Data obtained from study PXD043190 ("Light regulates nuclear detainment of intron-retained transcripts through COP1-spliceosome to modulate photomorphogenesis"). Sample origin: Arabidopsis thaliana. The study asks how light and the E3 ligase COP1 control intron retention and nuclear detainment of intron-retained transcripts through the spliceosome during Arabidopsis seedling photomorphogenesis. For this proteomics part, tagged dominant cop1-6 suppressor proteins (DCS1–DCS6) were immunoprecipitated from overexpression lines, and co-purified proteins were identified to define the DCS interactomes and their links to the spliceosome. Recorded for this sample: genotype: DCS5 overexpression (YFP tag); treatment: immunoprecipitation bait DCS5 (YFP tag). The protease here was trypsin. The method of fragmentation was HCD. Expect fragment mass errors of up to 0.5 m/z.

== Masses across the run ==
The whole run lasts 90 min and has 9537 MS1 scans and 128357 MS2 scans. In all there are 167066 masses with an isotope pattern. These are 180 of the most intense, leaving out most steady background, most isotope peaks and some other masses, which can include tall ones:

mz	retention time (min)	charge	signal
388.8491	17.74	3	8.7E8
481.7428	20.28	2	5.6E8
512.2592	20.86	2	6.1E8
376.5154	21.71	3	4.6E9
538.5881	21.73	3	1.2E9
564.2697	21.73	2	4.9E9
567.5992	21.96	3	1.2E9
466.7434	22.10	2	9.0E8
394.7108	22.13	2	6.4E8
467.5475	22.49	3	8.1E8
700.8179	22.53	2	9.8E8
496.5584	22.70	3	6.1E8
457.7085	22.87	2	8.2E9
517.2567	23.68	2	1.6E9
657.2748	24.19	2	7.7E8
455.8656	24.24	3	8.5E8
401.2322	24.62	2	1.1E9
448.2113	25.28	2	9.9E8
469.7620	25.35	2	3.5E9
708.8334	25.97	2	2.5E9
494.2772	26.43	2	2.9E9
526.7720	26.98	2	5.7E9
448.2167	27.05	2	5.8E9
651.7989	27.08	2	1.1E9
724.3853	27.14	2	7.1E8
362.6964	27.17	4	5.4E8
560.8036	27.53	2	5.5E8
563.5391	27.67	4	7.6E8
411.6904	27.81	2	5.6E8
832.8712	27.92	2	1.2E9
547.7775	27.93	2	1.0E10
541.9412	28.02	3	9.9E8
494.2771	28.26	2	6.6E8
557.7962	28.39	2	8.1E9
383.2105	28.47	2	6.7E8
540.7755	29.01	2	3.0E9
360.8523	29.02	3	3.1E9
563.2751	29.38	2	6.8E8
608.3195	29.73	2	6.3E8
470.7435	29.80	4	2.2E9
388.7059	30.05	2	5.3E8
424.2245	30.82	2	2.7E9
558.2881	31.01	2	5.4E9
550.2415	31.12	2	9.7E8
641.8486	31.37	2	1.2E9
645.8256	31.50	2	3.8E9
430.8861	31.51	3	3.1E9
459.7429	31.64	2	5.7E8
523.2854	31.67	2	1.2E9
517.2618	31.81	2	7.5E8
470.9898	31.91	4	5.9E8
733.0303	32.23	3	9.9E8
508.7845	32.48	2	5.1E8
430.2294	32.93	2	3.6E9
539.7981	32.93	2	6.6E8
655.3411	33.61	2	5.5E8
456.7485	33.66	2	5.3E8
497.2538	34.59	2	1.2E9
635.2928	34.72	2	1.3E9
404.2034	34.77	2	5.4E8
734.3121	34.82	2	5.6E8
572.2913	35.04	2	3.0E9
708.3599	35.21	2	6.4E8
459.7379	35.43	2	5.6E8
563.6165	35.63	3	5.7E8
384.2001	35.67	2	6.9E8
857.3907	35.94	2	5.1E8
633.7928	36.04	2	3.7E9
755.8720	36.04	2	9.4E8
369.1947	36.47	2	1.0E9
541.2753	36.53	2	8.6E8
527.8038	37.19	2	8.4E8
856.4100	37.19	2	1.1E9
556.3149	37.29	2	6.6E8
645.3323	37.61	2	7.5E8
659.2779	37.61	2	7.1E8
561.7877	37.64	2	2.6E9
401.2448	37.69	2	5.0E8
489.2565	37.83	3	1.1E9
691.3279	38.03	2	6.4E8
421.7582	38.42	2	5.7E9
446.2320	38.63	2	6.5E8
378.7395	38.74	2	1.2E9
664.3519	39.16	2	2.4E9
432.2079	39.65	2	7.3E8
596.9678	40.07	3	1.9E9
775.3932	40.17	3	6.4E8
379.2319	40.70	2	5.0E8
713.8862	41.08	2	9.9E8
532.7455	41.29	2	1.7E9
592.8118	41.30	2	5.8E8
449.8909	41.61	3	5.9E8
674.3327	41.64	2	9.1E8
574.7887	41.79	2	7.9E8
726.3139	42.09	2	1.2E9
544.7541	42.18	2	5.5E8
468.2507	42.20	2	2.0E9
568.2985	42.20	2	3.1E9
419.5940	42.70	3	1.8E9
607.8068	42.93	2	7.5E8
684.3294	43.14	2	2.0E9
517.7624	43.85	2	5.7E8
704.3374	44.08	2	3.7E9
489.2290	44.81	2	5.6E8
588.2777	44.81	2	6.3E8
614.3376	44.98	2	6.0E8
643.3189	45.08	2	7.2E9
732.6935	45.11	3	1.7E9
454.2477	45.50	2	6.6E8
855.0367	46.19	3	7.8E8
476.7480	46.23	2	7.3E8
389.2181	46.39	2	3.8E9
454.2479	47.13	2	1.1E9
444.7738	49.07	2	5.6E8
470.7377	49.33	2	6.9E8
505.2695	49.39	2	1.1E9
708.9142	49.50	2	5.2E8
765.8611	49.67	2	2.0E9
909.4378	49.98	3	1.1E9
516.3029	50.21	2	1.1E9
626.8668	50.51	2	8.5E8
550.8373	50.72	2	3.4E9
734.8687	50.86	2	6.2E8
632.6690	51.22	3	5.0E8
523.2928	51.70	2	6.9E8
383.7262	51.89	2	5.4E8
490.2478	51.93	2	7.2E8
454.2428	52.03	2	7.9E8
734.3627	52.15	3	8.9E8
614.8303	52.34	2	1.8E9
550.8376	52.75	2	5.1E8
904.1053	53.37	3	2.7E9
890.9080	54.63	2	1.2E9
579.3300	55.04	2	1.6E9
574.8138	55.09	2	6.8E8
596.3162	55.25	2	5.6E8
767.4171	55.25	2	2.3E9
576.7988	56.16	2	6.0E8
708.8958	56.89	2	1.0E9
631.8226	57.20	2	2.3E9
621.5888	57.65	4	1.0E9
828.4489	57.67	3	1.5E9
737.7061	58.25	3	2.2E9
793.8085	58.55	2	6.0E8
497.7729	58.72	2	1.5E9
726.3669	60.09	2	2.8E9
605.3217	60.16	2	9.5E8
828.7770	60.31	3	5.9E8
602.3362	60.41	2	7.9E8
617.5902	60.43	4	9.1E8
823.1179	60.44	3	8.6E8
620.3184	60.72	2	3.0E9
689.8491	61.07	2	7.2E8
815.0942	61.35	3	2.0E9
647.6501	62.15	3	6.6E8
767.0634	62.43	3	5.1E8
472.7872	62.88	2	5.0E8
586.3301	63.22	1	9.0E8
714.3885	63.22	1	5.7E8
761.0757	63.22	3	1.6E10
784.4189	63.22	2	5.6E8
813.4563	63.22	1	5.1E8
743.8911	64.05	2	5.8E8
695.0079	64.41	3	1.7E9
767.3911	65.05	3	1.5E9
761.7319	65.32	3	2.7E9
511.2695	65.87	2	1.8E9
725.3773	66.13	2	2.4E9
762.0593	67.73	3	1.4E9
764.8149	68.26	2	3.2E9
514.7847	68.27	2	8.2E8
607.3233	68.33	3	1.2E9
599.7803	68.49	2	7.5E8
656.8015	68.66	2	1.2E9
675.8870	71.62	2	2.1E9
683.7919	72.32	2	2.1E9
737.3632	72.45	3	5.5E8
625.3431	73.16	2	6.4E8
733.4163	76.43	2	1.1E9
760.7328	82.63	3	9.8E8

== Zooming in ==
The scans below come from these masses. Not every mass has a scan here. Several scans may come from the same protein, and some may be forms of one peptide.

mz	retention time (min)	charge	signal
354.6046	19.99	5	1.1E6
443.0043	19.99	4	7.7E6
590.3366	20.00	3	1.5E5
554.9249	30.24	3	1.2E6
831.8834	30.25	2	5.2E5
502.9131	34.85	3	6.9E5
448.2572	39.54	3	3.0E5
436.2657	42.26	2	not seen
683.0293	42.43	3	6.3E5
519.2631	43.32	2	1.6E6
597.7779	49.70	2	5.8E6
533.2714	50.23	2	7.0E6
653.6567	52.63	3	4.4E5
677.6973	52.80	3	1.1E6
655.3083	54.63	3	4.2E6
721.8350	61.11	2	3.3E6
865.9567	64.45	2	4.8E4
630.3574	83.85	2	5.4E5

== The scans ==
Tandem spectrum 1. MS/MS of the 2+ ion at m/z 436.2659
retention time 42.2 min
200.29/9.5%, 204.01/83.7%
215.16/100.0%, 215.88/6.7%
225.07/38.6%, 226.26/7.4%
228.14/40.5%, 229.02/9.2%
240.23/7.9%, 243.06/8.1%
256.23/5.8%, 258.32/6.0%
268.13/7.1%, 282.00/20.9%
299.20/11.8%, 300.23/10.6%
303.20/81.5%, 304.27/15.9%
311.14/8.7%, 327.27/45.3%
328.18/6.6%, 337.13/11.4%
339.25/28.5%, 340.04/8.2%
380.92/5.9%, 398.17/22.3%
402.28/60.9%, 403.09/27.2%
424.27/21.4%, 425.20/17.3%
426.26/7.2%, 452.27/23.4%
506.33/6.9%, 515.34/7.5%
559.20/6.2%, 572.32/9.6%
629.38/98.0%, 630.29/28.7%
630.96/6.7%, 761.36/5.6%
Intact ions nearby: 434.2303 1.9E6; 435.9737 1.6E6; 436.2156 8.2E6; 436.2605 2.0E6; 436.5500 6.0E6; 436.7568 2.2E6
Peptide: ELGGIVVGK
Conf.: high
Explained peaks:
200.29/9.5% = ?, 204.01/83.7% = y2
215.16/100.0% = a2, 215.88/6.7% = ?
225.07/38.6% = b2-H2O, 226.26/7.4% = ?
228.14/40.5% = ?, 229.02/9.2% = ?
240.23/7.9% = ?, 243.06/8.1% = b2
256.23/5.8% = ?, 258.32/6.0% = y5^2
268.13/7.1% = ?, 282.00/20.9% = ?
299.20/11.8% = ?, 300.23/10.6% = ?
303.20/81.5% = y3, 304.27/15.9% = ?
311.14/8.7% = ?, 327.27/45.3% = ?
328.18/6.6% = ?, 337.13/11.4% = ?
339.25/28.5% = b4-H2O, 340.04/8.2% = ?
380.92/5.9% = ?, 398.17/22.3% = ?
402.28/60.9% = y4, 403.09/27.2% = ?
424.27/21.4% = ?, 425.20/17.3% = ?
426.26/7.2% = ?, 452.27/23.4% = b5-H2O
506.33/6.9% = ?, 515.34/7.5% = y5
559.20/6.2% = ?, 572.32/9.6% = y6
629.38/98.0% = y7, 630.29/28.7% = y7 iso1
630.96/6.7% = ?, 761.36/5.6% = ?

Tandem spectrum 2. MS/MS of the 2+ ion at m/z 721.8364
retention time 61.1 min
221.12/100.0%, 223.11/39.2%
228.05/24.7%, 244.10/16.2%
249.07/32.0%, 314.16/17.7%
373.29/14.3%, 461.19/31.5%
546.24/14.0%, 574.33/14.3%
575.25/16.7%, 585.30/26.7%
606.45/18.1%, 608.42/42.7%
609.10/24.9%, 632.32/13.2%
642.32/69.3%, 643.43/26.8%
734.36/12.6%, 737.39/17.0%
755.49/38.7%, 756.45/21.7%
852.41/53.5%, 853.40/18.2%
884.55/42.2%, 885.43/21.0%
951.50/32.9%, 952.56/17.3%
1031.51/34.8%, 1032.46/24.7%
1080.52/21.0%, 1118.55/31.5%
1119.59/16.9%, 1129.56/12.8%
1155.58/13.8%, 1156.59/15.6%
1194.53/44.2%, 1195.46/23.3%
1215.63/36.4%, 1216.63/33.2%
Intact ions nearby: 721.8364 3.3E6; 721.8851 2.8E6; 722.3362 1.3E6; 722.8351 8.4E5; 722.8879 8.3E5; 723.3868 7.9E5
Peptide: TFNEVDMTNLMK
Conf.: high
Explained peaks:
221.12/100.0% = a2, 223.11/39.2% = ?
228.05/24.7% = ?, 244.10/16.2% = ?
249.07/32.0% = b2, 314.16/17.7% = ?
373.29/14.3% = y3-H2O, 461.19/31.5% = ?
546.24/14.0% = ?, 574.33/14.3% = b5-NH3
575.25/16.7% = ?, 585.30/26.7% = ?
606.45/18.1% = y5, 608.42/42.7% = ?
609.10/24.9% = ?, 632.32/13.2% = ?
642.32/69.3% = ?, 643.43/26.8% = ?
734.36/12.6% = ?, 737.39/17.0% = y6
755.49/38.7% = ?, 756.45/21.7% = ?
852.41/53.5% = y7, 853.40/18.2% = y7 iso1
884.55/42.2% = ?, 885.43/21.0% = ?
951.50/32.9% = y8, 952.56/17.3% = y8 iso1
1031.51/34.8% = ?, 1032.46/24.7% = ?
1080.52/21.0% = y9, 1118.55/31.5% = ?
1119.59/16.9% = ?, 1129.56/12.8% = ?
1155.58/13.8% = ?, 1156.59/15.6% = ?
1194.53/44.2% = y10, 1195.46/23.3% = y10 iso1
1215.63/36.4% = ?, 1216.63/33.2% = ?

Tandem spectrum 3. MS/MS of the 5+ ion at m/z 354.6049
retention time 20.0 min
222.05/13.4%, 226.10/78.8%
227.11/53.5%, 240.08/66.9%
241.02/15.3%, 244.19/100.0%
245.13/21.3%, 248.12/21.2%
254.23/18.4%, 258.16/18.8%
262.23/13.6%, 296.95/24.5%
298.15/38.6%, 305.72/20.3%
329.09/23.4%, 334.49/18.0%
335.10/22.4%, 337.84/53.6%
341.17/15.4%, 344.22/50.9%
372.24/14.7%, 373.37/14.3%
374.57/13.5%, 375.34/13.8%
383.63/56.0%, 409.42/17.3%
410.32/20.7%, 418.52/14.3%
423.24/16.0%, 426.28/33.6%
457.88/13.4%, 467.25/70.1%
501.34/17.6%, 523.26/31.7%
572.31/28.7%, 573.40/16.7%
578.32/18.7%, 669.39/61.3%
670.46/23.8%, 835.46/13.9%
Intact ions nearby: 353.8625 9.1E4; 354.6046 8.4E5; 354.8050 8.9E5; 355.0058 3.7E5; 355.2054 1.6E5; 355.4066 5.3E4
Peptide: APEKPAPKPSPPAEKPK
Conf.: high
Explained peaks:
222.05/13.4% = ?, 226.10/78.8% = y2-H2O
227.11/53.5% = ?, 240.08/66.9% = ?
241.02/15.3% = ?, 244.19/100.0% = y2
245.13/21.3% = ?, 248.12/21.2% = ?
254.23/18.4% = ?, 258.16/18.8% = ?
262.23/13.6% = b5^2, 296.95/24.5% = ?
298.15/38.6% = b3, 305.72/20.3% = ?
329.09/23.4% = ?, 334.49/18.0% = ?
335.10/22.4% = ?, 337.84/53.6% = ?
341.17/15.4% = ?, 344.22/50.9% = ?
372.24/14.7% = y3, 373.37/14.3% = ?
374.57/13.5% = ?, 375.34/13.8% = ?
383.63/56.0% = y7^2, 409.42/17.3% = ?
410.32/20.7% = b8^2, 418.52/14.3% = ?
423.24/16.0% = ?, 426.28/33.6% = b4
457.88/13.4% = ?, 467.25/70.1% = ?
501.34/17.6% = y4, 523.26/31.7% = b5
572.31/28.7% = y5, 573.40/16.7% = ?
578.32/18.7% = ?, 669.39/61.3% = y6
670.46/23.8% = y6 iso1, 835.46/13.9% = y8-H2O

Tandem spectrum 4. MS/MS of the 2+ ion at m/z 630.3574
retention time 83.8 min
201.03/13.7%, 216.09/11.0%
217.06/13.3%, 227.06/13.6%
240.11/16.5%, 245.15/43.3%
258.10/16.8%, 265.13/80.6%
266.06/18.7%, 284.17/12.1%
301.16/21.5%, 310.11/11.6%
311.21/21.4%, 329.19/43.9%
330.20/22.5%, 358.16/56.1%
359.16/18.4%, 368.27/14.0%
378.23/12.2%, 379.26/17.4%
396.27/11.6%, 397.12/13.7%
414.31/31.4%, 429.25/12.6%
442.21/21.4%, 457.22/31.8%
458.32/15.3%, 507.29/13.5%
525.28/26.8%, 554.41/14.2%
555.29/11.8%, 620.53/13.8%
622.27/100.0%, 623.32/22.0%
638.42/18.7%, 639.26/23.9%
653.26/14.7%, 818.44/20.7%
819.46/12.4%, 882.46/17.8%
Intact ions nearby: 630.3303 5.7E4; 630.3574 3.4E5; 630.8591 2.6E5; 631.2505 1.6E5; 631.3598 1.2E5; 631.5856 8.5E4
Peptide: IGSALPVPFIVM[Oxidation]
Conf.: high
Explained peaks:
201.03/13.7% = ?, 216.09/11.0% = ?
217.06/13.3% = ?, 227.06/13.6% = ?
240.11/16.5% = b3-H2O, 245.15/43.3% = ?
258.10/16.8% = b3, 265.13/80.6% = y2
266.06/18.7% = ?, 284.17/12.1% = ?
301.16/21.5% = a4, 310.11/11.6% = ?
311.21/21.4% = b4-H2O, 329.19/43.9% = b4
330.20/22.5% = ?, 358.16/56.1% = ?
359.16/18.4% = ?, 368.27/14.0% = ?
378.23/12.2% = y3, 379.26/17.4% = ?
396.27/11.6% = ?, 397.12/13.7% = ?
414.31/31.4% = a5, 429.25/12.6% = ?
442.21/21.4% = b5, 457.22/31.8% = ?
458.32/15.3% = ?, 507.29/13.5% = y4-H2O
525.28/26.8% = y4, 554.41/14.2% = ?
555.29/11.8% = ?, 620.53/13.8% = ?
622.27/100.0% = y5, 623.32/22.0% = y5 iso1
638.42/18.7% = b7, 639.26/23.9% = ?
653.26/14.7% = ?, 818.44/20.7% = y7
819.46/12.4% = y7 iso1, 882.46/17.8% = b9

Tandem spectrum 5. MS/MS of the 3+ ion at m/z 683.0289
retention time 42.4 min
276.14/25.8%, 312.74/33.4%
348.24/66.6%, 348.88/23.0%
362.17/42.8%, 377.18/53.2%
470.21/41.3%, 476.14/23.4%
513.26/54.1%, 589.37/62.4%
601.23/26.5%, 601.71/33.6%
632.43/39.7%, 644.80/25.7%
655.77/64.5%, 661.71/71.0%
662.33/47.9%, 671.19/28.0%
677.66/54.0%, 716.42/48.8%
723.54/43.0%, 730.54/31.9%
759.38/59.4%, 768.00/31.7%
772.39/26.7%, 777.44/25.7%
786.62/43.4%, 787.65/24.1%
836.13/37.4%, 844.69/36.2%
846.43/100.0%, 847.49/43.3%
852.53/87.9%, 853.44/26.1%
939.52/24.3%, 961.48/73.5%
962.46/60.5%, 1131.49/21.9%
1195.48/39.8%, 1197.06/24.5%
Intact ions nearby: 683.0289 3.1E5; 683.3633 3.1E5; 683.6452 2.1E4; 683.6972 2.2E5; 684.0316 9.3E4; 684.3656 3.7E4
Peptide: LRKDPLESM[Oxidation]DSGILVTEK
Conf.: high
Explained peaks:
276.14/25.8% = y2, 312.74/33.4% = ?
348.24/66.6% = ?, 348.88/23.0% = ?
362.17/42.8% = b6^2, 377.18/53.2% = y3
470.21/41.3% = b8^2, 476.14/23.4% = y4
513.26/54.1% = b4, 589.37/62.4% = y5
601.23/26.5% = ?, 601.71/33.6% = b10^2
632.43/39.7% = ?, 644.80/25.7% = b11^2
655.77/64.5% = ?, 661.71/71.0% = ?
662.33/47.9% = ?, 671.19/28.0% = ?
677.66/54.0% = ?, 716.42/48.8% = ?
723.54/43.0% = b6, 730.54/31.9% = ?
759.38/59.4% = y7, 768.00/31.7% = y14^2
772.39/26.7% = ?, 777.44/25.7% = b14-H2O^2
786.62/43.4% = b14^2, 787.65/24.1% = ?
836.13/37.4% = b15^2, 844.69/36.2% = ?
846.43/100.0% = y8, 847.49/43.3% = y8 iso1
852.53/87.9% = b7, 853.44/26.1% = b7 iso1
939.52/24.3% = b8, 961.48/73.5% = y9
962.46/60.5% = ?, 1131.49/21.9% = ?
1195.48/39.8% = y11, 1197.06/24.5% = ?

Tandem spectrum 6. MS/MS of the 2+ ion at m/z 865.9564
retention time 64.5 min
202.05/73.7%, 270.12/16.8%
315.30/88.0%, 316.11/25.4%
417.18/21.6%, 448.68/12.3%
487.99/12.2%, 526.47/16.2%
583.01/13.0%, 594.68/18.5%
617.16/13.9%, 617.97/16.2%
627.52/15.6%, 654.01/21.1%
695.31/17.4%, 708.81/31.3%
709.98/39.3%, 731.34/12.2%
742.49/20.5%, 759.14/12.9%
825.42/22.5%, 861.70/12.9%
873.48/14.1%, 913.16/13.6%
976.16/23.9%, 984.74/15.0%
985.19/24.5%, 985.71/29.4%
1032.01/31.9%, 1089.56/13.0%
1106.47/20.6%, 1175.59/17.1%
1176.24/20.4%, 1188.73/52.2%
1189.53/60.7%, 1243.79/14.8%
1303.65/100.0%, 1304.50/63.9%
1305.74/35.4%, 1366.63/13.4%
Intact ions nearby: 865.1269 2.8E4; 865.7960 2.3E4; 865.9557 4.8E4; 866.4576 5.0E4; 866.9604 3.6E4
Peptide: SNLLDGFIENRPDLK
Conf.: medium
Explained peaks:
202.05/73.7% = b2, 270.12/16.8% = ?
315.30/88.0% = b3, 316.11/25.4% = ?
417.18/21.6% = ?, 448.68/12.3% = ?
487.99/12.2% = ?, 526.47/16.2% = b5-NH3
583.01/13.0% = ?, 594.68/18.5% = ?
617.16/13.9% = ?, 617.97/16.2% = ?
627.52/15.6% = ?, 654.01/21.1% = ?
695.31/17.4% = ?, 708.81/31.3% = y12^2
709.98/39.3% = ?, 731.34/12.2% = ?
742.49/20.5% = y6, 759.14/12.9% = ?
825.42/22.5% = ?, 861.70/12.9% = ?
873.48/14.1% = ?, 913.16/13.6% = ?
976.16/23.9% = ?, 984.74/15.0% = y8
985.19/24.5% = ?, 985.71/29.4% = ?
1032.01/31.9% = ?, 1089.56/13.0% = ?
1106.47/20.6% = ?, 1175.59/17.1% = ?
1176.24/20.4% = ?, 1188.73/52.2% = y10
1189.53/60.7% = ?, 1243.79/14.8% = ?
1303.65/100.0% = y11, 1304.50/63.9% = y11 iso1
1305.74/35.4% = ?, 1366.63/13.4% = ?

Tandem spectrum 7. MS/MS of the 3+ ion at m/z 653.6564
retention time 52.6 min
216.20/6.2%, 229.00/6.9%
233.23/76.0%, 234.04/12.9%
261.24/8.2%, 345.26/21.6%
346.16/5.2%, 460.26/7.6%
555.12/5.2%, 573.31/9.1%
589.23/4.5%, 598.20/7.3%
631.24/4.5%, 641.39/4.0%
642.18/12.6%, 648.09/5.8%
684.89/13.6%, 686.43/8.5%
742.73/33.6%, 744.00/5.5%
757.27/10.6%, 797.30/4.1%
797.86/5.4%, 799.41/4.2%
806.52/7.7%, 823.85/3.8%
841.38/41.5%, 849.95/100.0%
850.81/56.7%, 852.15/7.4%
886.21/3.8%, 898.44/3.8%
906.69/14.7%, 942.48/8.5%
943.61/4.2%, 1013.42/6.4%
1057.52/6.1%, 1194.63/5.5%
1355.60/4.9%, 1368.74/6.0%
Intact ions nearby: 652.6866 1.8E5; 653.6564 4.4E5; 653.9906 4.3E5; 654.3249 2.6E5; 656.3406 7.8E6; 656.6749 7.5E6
Peptide: FISQDSSHDQQLLDGLR
Conf.: high
Explained peaks:
216.20/6.2% = ?, 229.00/6.9% = ?
233.23/76.0% = a2, 234.04/12.9% = ?
261.24/8.2% = b2, 345.26/21.6% = y3
346.16/5.2% = ?, 460.26/7.6% = y4
555.12/5.2% = ?, 573.31/9.1% = ?
589.23/4.5% = ?, 598.20/7.3% = ?
631.24/4.5% = ?, 641.39/4.0% = y11^2
642.18/12.6% = ?, 648.09/5.8% = ?
684.89/13.6% = y12^2 or b12-H2O^2, 686.43/8.5% = y6
742.73/33.6% = y13^2, 744.00/5.5% = ?
757.27/10.6% = ?, 797.30/4.1% = ?
797.86/5.4% = ?, 799.41/4.2% = ?
806.52/7.7% = y14^2, 823.85/3.8% = ?
841.38/41.5% = y15-H2O^2 or y15-NH3^2, 849.95/100.0% = y15^2
850.81/56.7% = ?, 852.15/7.4% = ?
886.21/3.8% = ?, 898.44/3.8% = ?
906.69/14.7% = y16^2, 942.48/8.5% = y8
943.61/4.2% = y8 iso1, 1013.42/6.4% = ?
1057.52/6.1% = y9, 1194.63/5.5% = y10
1355.60/4.9% = ?, 1368.74/6.0% = y12

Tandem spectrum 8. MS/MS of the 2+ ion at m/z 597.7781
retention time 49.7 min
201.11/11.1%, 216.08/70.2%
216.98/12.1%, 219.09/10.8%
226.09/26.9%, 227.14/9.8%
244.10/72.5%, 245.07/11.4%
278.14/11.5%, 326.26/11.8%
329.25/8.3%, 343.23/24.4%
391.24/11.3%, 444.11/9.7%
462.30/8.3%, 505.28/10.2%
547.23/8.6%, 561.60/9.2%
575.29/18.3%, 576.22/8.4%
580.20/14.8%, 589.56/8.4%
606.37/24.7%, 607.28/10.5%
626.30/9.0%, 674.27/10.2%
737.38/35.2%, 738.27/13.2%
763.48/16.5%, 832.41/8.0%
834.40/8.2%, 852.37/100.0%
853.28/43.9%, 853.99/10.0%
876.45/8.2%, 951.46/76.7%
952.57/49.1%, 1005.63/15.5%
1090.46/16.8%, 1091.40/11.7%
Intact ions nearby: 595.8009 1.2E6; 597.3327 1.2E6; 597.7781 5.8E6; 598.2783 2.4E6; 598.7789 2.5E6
Compared with scan 2, the neutral mass is about 248.12 Da lighter. The peaks in common include scan 2's y5, y6, y7 and y8.
Peptide: NEVDMTNLMK
Conf.: high
Explained peaks:
201.11/11.1% = ?, 216.08/70.2% = a2
216.98/12.1% = ?, 219.09/10.8% = ?
226.09/26.9% = b2-H2O, 227.14/9.8% = ?
244.10/72.5% = b2, 245.07/11.4% = ?
278.14/11.5% = y2, 326.26/11.8% = b3-NH3
329.25/8.3% = ?, 343.23/24.4% = b3
391.24/11.3% = y3, 444.11/9.7% = ?
462.30/8.3% = ?, 505.28/10.2% = y4
547.23/8.6% = ?, 561.60/9.2% = ?
575.29/18.3% = ?, 576.22/8.4% = ?
580.20/14.8% = ?, 589.56/8.4% = ?
606.37/24.7% = y5, 607.28/10.5% = y5 iso1
626.30/9.0% = ?, 674.27/10.2% = ?
737.38/35.2% = y6, 738.27/13.2% = y6 iso1
763.48/16.5% = ?, 832.41/8.0% = ?
834.40/8.2% = y7-H2O, 852.37/100.0% = y7
853.28/43.9% = y7 iso1, 853.99/10.0% = ?
876.45/8.2% = ?, 951.46/76.7% = y8
952.57/49.1% = y8 iso1, 1005.63/15.5% = ?
1090.46/16.8% = ?, 1091.40/11.7% = ?

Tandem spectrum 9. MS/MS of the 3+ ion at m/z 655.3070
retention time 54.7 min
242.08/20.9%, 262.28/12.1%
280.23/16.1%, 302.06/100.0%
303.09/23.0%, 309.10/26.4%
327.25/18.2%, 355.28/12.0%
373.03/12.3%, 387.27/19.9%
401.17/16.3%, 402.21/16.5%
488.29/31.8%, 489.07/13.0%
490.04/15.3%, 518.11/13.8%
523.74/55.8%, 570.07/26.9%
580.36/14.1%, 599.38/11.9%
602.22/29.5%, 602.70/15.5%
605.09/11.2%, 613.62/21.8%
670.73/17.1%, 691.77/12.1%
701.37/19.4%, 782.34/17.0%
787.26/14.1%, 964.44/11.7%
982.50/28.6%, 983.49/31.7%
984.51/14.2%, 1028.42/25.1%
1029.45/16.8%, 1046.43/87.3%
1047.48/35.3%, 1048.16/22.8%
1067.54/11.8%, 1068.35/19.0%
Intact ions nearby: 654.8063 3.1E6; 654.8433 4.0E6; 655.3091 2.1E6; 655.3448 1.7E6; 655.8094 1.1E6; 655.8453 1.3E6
Peptide: DADVYGPSLPTM[Oxidation]VNPESR
Conf.: fairly high
Explained peaks:
242.08/20.9% = ?, 262.28/12.1% = y2
280.23/16.1% = ?, 302.06/100.0% = b3
303.09/23.0% = ?, 309.10/26.4% = ?
327.25/18.2% = ?, 355.28/12.0% = ?
373.03/12.3% = ?, 387.27/19.9% = ?
401.17/16.3% = b4, 402.21/16.5% = ?
488.29/31.8% = y4, 489.07/13.0% = ?
490.04/15.3% = ?, 518.11/13.8% = ?
523.74/55.8% = y9^2, 570.07/26.9% = ?
580.36/14.1% = y10^2, 599.38/11.9% = ?
602.22/29.5% = y5, 602.70/15.5% = ?
605.09/11.2% = ?, 613.62/21.8% = ?
670.73/17.1% = ?, 691.77/12.1% = ?
701.37/19.4% = y6, 782.34/17.0% = y14^2
787.26/14.1% = b15^2 or b8-H2O, 964.44/11.7% = ?
982.50/28.6% = ?, 983.49/31.7% = ?
984.51/14.2% = ?, 1028.42/25.1% = y9-H2O
1029.45/16.8% = y9-H2O iso1, 1046.43/87.3% = y9
1047.48/35.3% = y9 iso1, 1048.16/22.8% = ?
1067.54/11.8% = ?, 1068.35/19.0% = ?

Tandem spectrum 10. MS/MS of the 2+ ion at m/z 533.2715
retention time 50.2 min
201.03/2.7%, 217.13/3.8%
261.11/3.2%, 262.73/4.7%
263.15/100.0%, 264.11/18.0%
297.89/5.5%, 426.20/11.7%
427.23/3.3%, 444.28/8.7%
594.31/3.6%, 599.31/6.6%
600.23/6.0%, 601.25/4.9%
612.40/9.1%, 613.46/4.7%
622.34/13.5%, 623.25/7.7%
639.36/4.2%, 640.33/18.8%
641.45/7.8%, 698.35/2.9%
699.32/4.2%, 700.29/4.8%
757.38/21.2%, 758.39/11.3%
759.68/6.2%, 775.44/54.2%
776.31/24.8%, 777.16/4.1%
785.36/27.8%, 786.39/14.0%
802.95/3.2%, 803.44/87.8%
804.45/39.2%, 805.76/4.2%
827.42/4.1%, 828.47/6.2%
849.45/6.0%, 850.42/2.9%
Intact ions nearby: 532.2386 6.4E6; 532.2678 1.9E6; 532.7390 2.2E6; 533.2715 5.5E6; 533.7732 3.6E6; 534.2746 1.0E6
Peptide: ESARPVYPF
Conf.: high
Explained peaks:
201.03/2.7% = ?, 217.13/3.8% = b2
261.11/3.2% = ?, 262.73/4.7% = ?
263.15/100.0% = y2, 264.11/18.0% = ?
297.89/5.5% = ?, 426.20/11.7% = y3
427.23/3.3% = ?, 444.28/8.7% = b4
594.31/3.6% = ?, 599.31/6.6% = ?
600.23/6.0% = ?, 601.25/4.9% = ?
612.40/9.1% = a6, 613.46/4.7% = ?
622.34/13.5% = y5, 623.25/7.7% = ?
639.36/4.2% = ?, 640.33/18.8% = b6
641.45/7.8% = b6 iso1, 698.35/2.9% = ?
699.32/4.2% = ?, 700.29/4.8% = ?
757.38/21.2% = ?, 758.39/11.3% = ?
759.68/6.2% = ?, 775.44/54.2% = a7
776.31/24.8% = ?, 777.16/4.1% = ?
785.36/27.8% = b7-H2O, 786.39/14.0% = ?
802.95/3.2% = ?, 803.44/87.8% = b7
804.45/39.2% = b7 iso1, 805.76/4.2% = ?
827.42/4.1% = ?, 828.47/6.2% = ?
849.45/6.0% = y7, 850.42/2.9% = y7 iso1

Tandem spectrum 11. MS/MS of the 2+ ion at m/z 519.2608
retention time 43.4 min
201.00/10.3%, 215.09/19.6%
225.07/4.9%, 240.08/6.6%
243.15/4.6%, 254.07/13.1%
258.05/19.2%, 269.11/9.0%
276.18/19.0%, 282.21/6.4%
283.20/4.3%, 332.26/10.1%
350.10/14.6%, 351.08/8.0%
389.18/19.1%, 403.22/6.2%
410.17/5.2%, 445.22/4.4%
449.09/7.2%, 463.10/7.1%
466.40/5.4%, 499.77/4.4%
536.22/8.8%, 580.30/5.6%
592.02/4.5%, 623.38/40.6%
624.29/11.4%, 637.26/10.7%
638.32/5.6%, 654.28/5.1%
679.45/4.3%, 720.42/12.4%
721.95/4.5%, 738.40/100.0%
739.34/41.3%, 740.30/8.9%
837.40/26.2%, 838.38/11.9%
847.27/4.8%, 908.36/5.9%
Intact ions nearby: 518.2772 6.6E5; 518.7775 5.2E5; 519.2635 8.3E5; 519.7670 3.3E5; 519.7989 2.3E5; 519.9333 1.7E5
Peptide: EAVDSFIEK
Conf.: high
Explained peaks:
201.00/10.3% = b2, 215.09/19.6% = ?
225.07/4.9% = ?, 240.08/6.6% = ?
243.15/4.6% = ?, 254.07/13.1% = ?
258.05/19.2% = y2-H2O, 269.11/9.0% = y4^2
276.18/19.0% = y2, 282.21/6.4% = b3-H2O
283.20/4.3% = ?, 332.26/10.1% = ?
350.10/14.6% = ?, 351.08/8.0% = ?
389.18/19.1% = y3, 403.22/6.2% = ?
410.17/5.2% = ?, 445.22/4.4% = ?
449.09/7.2% = ?, 463.10/7.1% = ?
466.40/5.4% = ?, 499.77/4.4% = ?
536.22/8.8% = y4, 580.30/5.6% = ?
592.02/4.5% = ?, 623.38/40.6% = y5
624.29/11.4% = y5 iso1, 637.26/10.7% = ?
638.32/5.6% = ?, 654.28/5.1% = ?
679.45/4.3% = ?, 720.42/12.4% = y6-H2O
721.95/4.5% = ?, 738.40/100.0% = y6
739.34/41.3% = y6 iso1, 740.30/8.9% = ?
837.40/26.2% = y7, 838.38/11.9% = y7 iso1
847.27/4.8% = ?, 908.36/5.9% = y8

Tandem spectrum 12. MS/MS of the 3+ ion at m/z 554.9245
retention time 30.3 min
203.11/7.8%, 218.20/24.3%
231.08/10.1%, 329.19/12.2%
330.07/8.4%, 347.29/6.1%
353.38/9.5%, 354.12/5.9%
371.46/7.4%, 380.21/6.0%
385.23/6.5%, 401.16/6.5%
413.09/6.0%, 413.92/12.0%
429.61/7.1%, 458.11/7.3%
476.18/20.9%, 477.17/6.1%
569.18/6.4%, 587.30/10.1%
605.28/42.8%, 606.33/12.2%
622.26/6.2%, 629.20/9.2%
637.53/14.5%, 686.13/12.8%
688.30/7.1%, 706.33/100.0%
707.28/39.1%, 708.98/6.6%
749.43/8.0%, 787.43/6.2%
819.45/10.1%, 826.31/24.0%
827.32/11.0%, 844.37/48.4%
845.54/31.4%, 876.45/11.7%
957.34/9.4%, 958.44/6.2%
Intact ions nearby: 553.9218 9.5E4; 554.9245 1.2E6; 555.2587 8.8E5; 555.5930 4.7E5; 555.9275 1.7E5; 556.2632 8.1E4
Peptide: FGAHSEGTGLTEEEAK
Conf.: high
Explained peaks:
203.11/7.8% = ?, 218.20/24.3% = y2
231.08/10.1% = ?, 329.19/12.2% = y3-H2O
330.07/8.4% = ?, 347.29/6.1% = y3
353.38/9.5% = ?, 354.12/5.9% = ?
371.46/7.4% = ?, 380.21/6.0% = ?
385.23/6.5% = ?, 401.16/6.5% = ?
413.09/6.0% = b4, 413.92/12.0% = b9-H2O^2
429.61/7.1% = ?, 458.11/7.3% = ?
476.18/20.9% = y4, 477.17/6.1% = y4 iso1
569.18/6.4% = ?, 587.30/10.1% = y5-H2O
605.28/42.8% = y5, 606.33/12.2% = y5 iso1
622.26/6.2% = ?, 629.20/9.2% = b6
637.53/14.5% = ?, 686.13/12.8% = ?
688.30/7.1% = y6-H2O, 706.33/100.0% = y6
707.28/39.1% = y6 iso1, 708.98/6.6% = ?
749.43/8.0% = y15-H2O^2, 787.43/6.2% = b8
819.45/10.1% = y7, 826.31/24.0% = b9-H2O
827.32/11.0% = b9-H2O iso1, 844.37/48.4% = b9
845.54/31.4% = b9 iso1, 876.45/11.7% = y8
957.34/9.4% = b10, 958.44/6.2% = b10 iso1

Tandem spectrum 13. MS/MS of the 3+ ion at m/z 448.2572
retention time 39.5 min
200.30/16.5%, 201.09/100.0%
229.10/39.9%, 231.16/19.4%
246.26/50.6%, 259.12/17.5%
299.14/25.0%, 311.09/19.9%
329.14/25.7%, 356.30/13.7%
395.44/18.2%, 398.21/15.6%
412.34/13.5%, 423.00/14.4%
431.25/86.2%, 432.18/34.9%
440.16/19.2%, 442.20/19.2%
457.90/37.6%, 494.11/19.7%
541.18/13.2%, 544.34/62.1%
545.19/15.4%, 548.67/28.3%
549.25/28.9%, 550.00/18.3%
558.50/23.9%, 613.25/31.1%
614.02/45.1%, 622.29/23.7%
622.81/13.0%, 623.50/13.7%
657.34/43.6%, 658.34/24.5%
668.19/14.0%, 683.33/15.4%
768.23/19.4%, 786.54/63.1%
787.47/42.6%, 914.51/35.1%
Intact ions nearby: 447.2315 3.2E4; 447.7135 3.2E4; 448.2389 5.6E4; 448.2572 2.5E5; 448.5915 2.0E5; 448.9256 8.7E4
Peptide: VEEAKELIGQVK
Conf.: high
Explained peaks:
200.30/16.5% = ?, 201.09/100.0% = a2
229.10/39.9% = b2, 231.16/19.4% = ?
246.26/50.6% = y2, 259.12/17.5% = ?
299.14/25.0% = ?, 311.09/19.9% = ?
329.14/25.7% = y6^2, 356.30/13.7% = y3-H2O
395.44/18.2% = ?, 398.21/15.6% = ?
412.34/13.5% = ?, 423.00/14.4% = ?
431.25/86.2% = y4, 432.18/34.9% = y4 iso1
440.16/19.2% = ?, 442.20/19.2% = precursor-H2O^3
457.90/37.6% = y8^2, 494.11/19.7% = ?
541.18/13.2% = ?, 544.34/62.1% = y5
545.19/15.4% = y5 iso1, 548.67/28.3% = ?
549.25/28.9% = b10^2, 550.00/18.3% = ?
558.50/23.9% = ?, 613.25/31.1% = ?
614.02/45.1% = ?, 622.29/23.7% = y11^2
622.81/13.0% = ?, 623.50/13.7% = ?
657.34/43.6% = y6, 658.34/24.5% = y6 iso1
668.19/14.0% = ?, 683.33/15.4% = ?
768.23/19.4% = ?, 786.54/63.1% = y7
787.47/42.6% = ?, 914.51/35.1% = y8

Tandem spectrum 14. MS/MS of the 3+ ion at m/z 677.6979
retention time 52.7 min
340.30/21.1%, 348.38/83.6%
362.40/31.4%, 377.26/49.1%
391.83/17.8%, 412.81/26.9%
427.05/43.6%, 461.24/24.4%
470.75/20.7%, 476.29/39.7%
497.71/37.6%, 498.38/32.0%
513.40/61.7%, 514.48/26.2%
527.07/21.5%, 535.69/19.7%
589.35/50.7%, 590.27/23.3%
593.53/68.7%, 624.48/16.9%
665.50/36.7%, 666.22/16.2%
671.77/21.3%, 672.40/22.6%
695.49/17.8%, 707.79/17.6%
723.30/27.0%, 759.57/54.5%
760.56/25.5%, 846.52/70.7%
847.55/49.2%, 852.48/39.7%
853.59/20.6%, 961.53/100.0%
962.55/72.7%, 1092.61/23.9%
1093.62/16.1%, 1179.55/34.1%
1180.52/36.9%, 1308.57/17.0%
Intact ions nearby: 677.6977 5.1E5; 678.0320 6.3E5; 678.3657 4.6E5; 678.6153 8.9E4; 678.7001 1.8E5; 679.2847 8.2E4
Against scan 5, the neutral mass is about 15.99 Da lighter. The peaks in common include scan 5's b6^2, b7, y3, y4, y5, y7, y8 and y9. Moved by the same mass, divided by the ion's charge: scan 5's b10^2 to 593.53, y11 to 1179.55.
Peptide: LRKDPLESMDSGILVTEK
Conf.: high
Explained peaks:
340.30/21.1% = ?, 348.38/83.6% = ?
362.40/31.4% = b6^2, 377.26/49.1% = y3
391.83/17.8% = ?, 412.81/26.9% = ?
427.05/43.6% = b7^2, 461.24/24.4% = ?
470.75/20.7% = b8^2, 476.29/39.7% = y4
497.71/37.6% = ?, 498.38/32.0% = ?
513.40/61.7% = b4, 514.48/26.2% = b4 iso1
527.07/21.5% = b9-H2O^2, 535.69/19.7% = b9^2
589.35/50.7% = y5, 590.27/23.3% = ?
593.53/68.7% = b10^2, 624.48/16.9% = ?
665.50/36.7% = b12^2, 666.22/16.2% = ?
671.77/21.3% = precursor-H2O^3, 672.40/22.6% = ?
695.49/17.8% = a6, 707.79/17.6% = ?
723.30/27.0% = ?, 759.57/54.5% = y7
760.56/25.5% = y7 iso1, 846.52/70.7% = y8
847.55/49.2% = y8 iso1, 852.48/39.7% = b7
853.59/20.6% = b7 iso1, 961.53/100.0% = y9
962.55/72.7% = y9 iso1, 1092.61/23.9% = y10
1093.62/16.1% = y10 iso1, 1179.55/34.1% = y11
1180.52/36.9% = ?, 1308.57/17.0% = y12

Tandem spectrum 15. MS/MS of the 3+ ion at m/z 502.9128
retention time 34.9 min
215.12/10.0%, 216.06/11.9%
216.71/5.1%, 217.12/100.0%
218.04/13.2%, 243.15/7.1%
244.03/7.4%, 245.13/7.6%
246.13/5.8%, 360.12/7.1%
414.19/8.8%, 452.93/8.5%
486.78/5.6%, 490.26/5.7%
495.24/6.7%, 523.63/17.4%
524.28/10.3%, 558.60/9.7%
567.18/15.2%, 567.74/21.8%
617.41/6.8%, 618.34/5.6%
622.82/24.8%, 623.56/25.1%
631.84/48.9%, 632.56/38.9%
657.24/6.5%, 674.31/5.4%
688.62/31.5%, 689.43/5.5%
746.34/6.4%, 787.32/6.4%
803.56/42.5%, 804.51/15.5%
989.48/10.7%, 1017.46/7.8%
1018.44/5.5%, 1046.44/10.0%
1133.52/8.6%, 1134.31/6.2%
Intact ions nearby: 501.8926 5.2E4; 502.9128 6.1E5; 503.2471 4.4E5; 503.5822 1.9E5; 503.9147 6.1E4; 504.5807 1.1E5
Peptide: MIESGWGEKENVK
Conf.: high
Explained peaks:
215.12/10.0% = ?, 216.06/11.9% = ?
216.71/5.1% = ?, 217.12/100.0% = a2
218.04/13.2% = ?, 243.15/7.1% = ?
244.03/7.4% = ?, 245.13/7.6% = b2
246.13/5.8% = ?, 360.12/7.1% = y3
414.19/8.8% = ?, 452.93/8.5% = ?
486.78/5.6% = ?, 490.26/5.7% = a5
495.24/6.7% = y8^2, 523.63/17.4% = y9^2
524.28/10.3% = ?, 558.60/9.7% = ?
567.18/15.2% = ?, 567.74/21.8% = y10^2
617.41/6.8% = y5, 618.34/5.6% = ?
622.82/24.8% = ?, 623.56/25.1% = ?
631.84/48.9% = y11^2, 632.56/38.9% = ?
657.24/6.5% = ?, 674.31/5.4% = ?
688.62/31.5% = y12^2, 689.43/5.5% = ?
746.34/6.4% = y6, 787.32/6.4% = ?
803.56/42.5% = y7, 804.51/15.5% = y7 iso1
989.48/10.7% = y8, 1017.46/7.8% = ?
1018.44/5.5% = b9, 1046.44/10.0% = y9
1133.52/8.6% = y10, 1134.31/6.2% = ?

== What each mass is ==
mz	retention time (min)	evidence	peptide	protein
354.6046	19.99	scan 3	APEKPAPKPSPPAEKPK	At5g55070
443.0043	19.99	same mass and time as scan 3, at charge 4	APEKPAPKPSPPAEKPK	At5g55070
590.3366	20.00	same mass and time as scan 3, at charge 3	APEKPAPKPSPPAEKPK	At5g55070
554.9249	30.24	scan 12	FGAHSEGTGLTEEEAK	At4g24160
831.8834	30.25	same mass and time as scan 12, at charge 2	FGAHSEGTGLTEEEAK	At4g24160
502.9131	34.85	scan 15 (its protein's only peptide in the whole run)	MIESGWGEKENVK	Protein arginine N-methyltransferase 2 (Q2V2U9) (rests on one peptide)
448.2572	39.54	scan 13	VEEAKELIGQVK	PPR336
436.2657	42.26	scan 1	ELGGIVVGK	GATA
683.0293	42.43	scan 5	LRKDPLESM[Oxidation]DSGILVTEK	CHLI2
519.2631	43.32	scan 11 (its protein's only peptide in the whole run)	EAVDSFIEK	DEK-C domain-containing protein (A0A178WIK2) (rests on one peptide)
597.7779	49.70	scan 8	NEVDMTNLMK	At5g55070 (or a close relative)
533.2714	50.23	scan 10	ESARPVYPF	CHLI2
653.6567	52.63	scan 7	FISQDSSHDQQLLDGLR	At4g24160
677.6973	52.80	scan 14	LRKDPLESMDSGILVTEK	CHLI2
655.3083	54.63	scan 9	DADVYGPSLPTM[Oxidation]VNPESR	HCF101
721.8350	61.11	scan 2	TFNEVDMTNLMK	At5g55070 (or a close relative)
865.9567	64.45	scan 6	SNLLDGFIENRPDLK (uncertain)	PPR336, if the peptide is right
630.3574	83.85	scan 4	IGSALPVPFIVM[Oxidation]	F17J6.9

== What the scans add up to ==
- Scans 2, 3 and 8: 3 peptides of Dihydrolipoyllysine-residue succinyltransferase component of 2-oxoglutarate dehydrogenase complex 1, mitochondrial (At5g55070, Q9FLQ4). These scans cover residues 183-199 and 263-274 of its 464 residues. 2 of the peptides could also come from a close relative.
- Scans 5, 10 and 14: 2 peptides of Magnesium-chelatase subunit ChlI-2, chloroplastic (CHLI2, Q5XF33). These scans cover residues 76-84 and 395-412 of its 418 residues.
- Scans 7 and 12: 2 peptides of 1-acylglycerol-3-phosphate O-acyltransferase (At4g24160, O22975). These scans cover residues 283-298 and 400-416 of its 418 residues.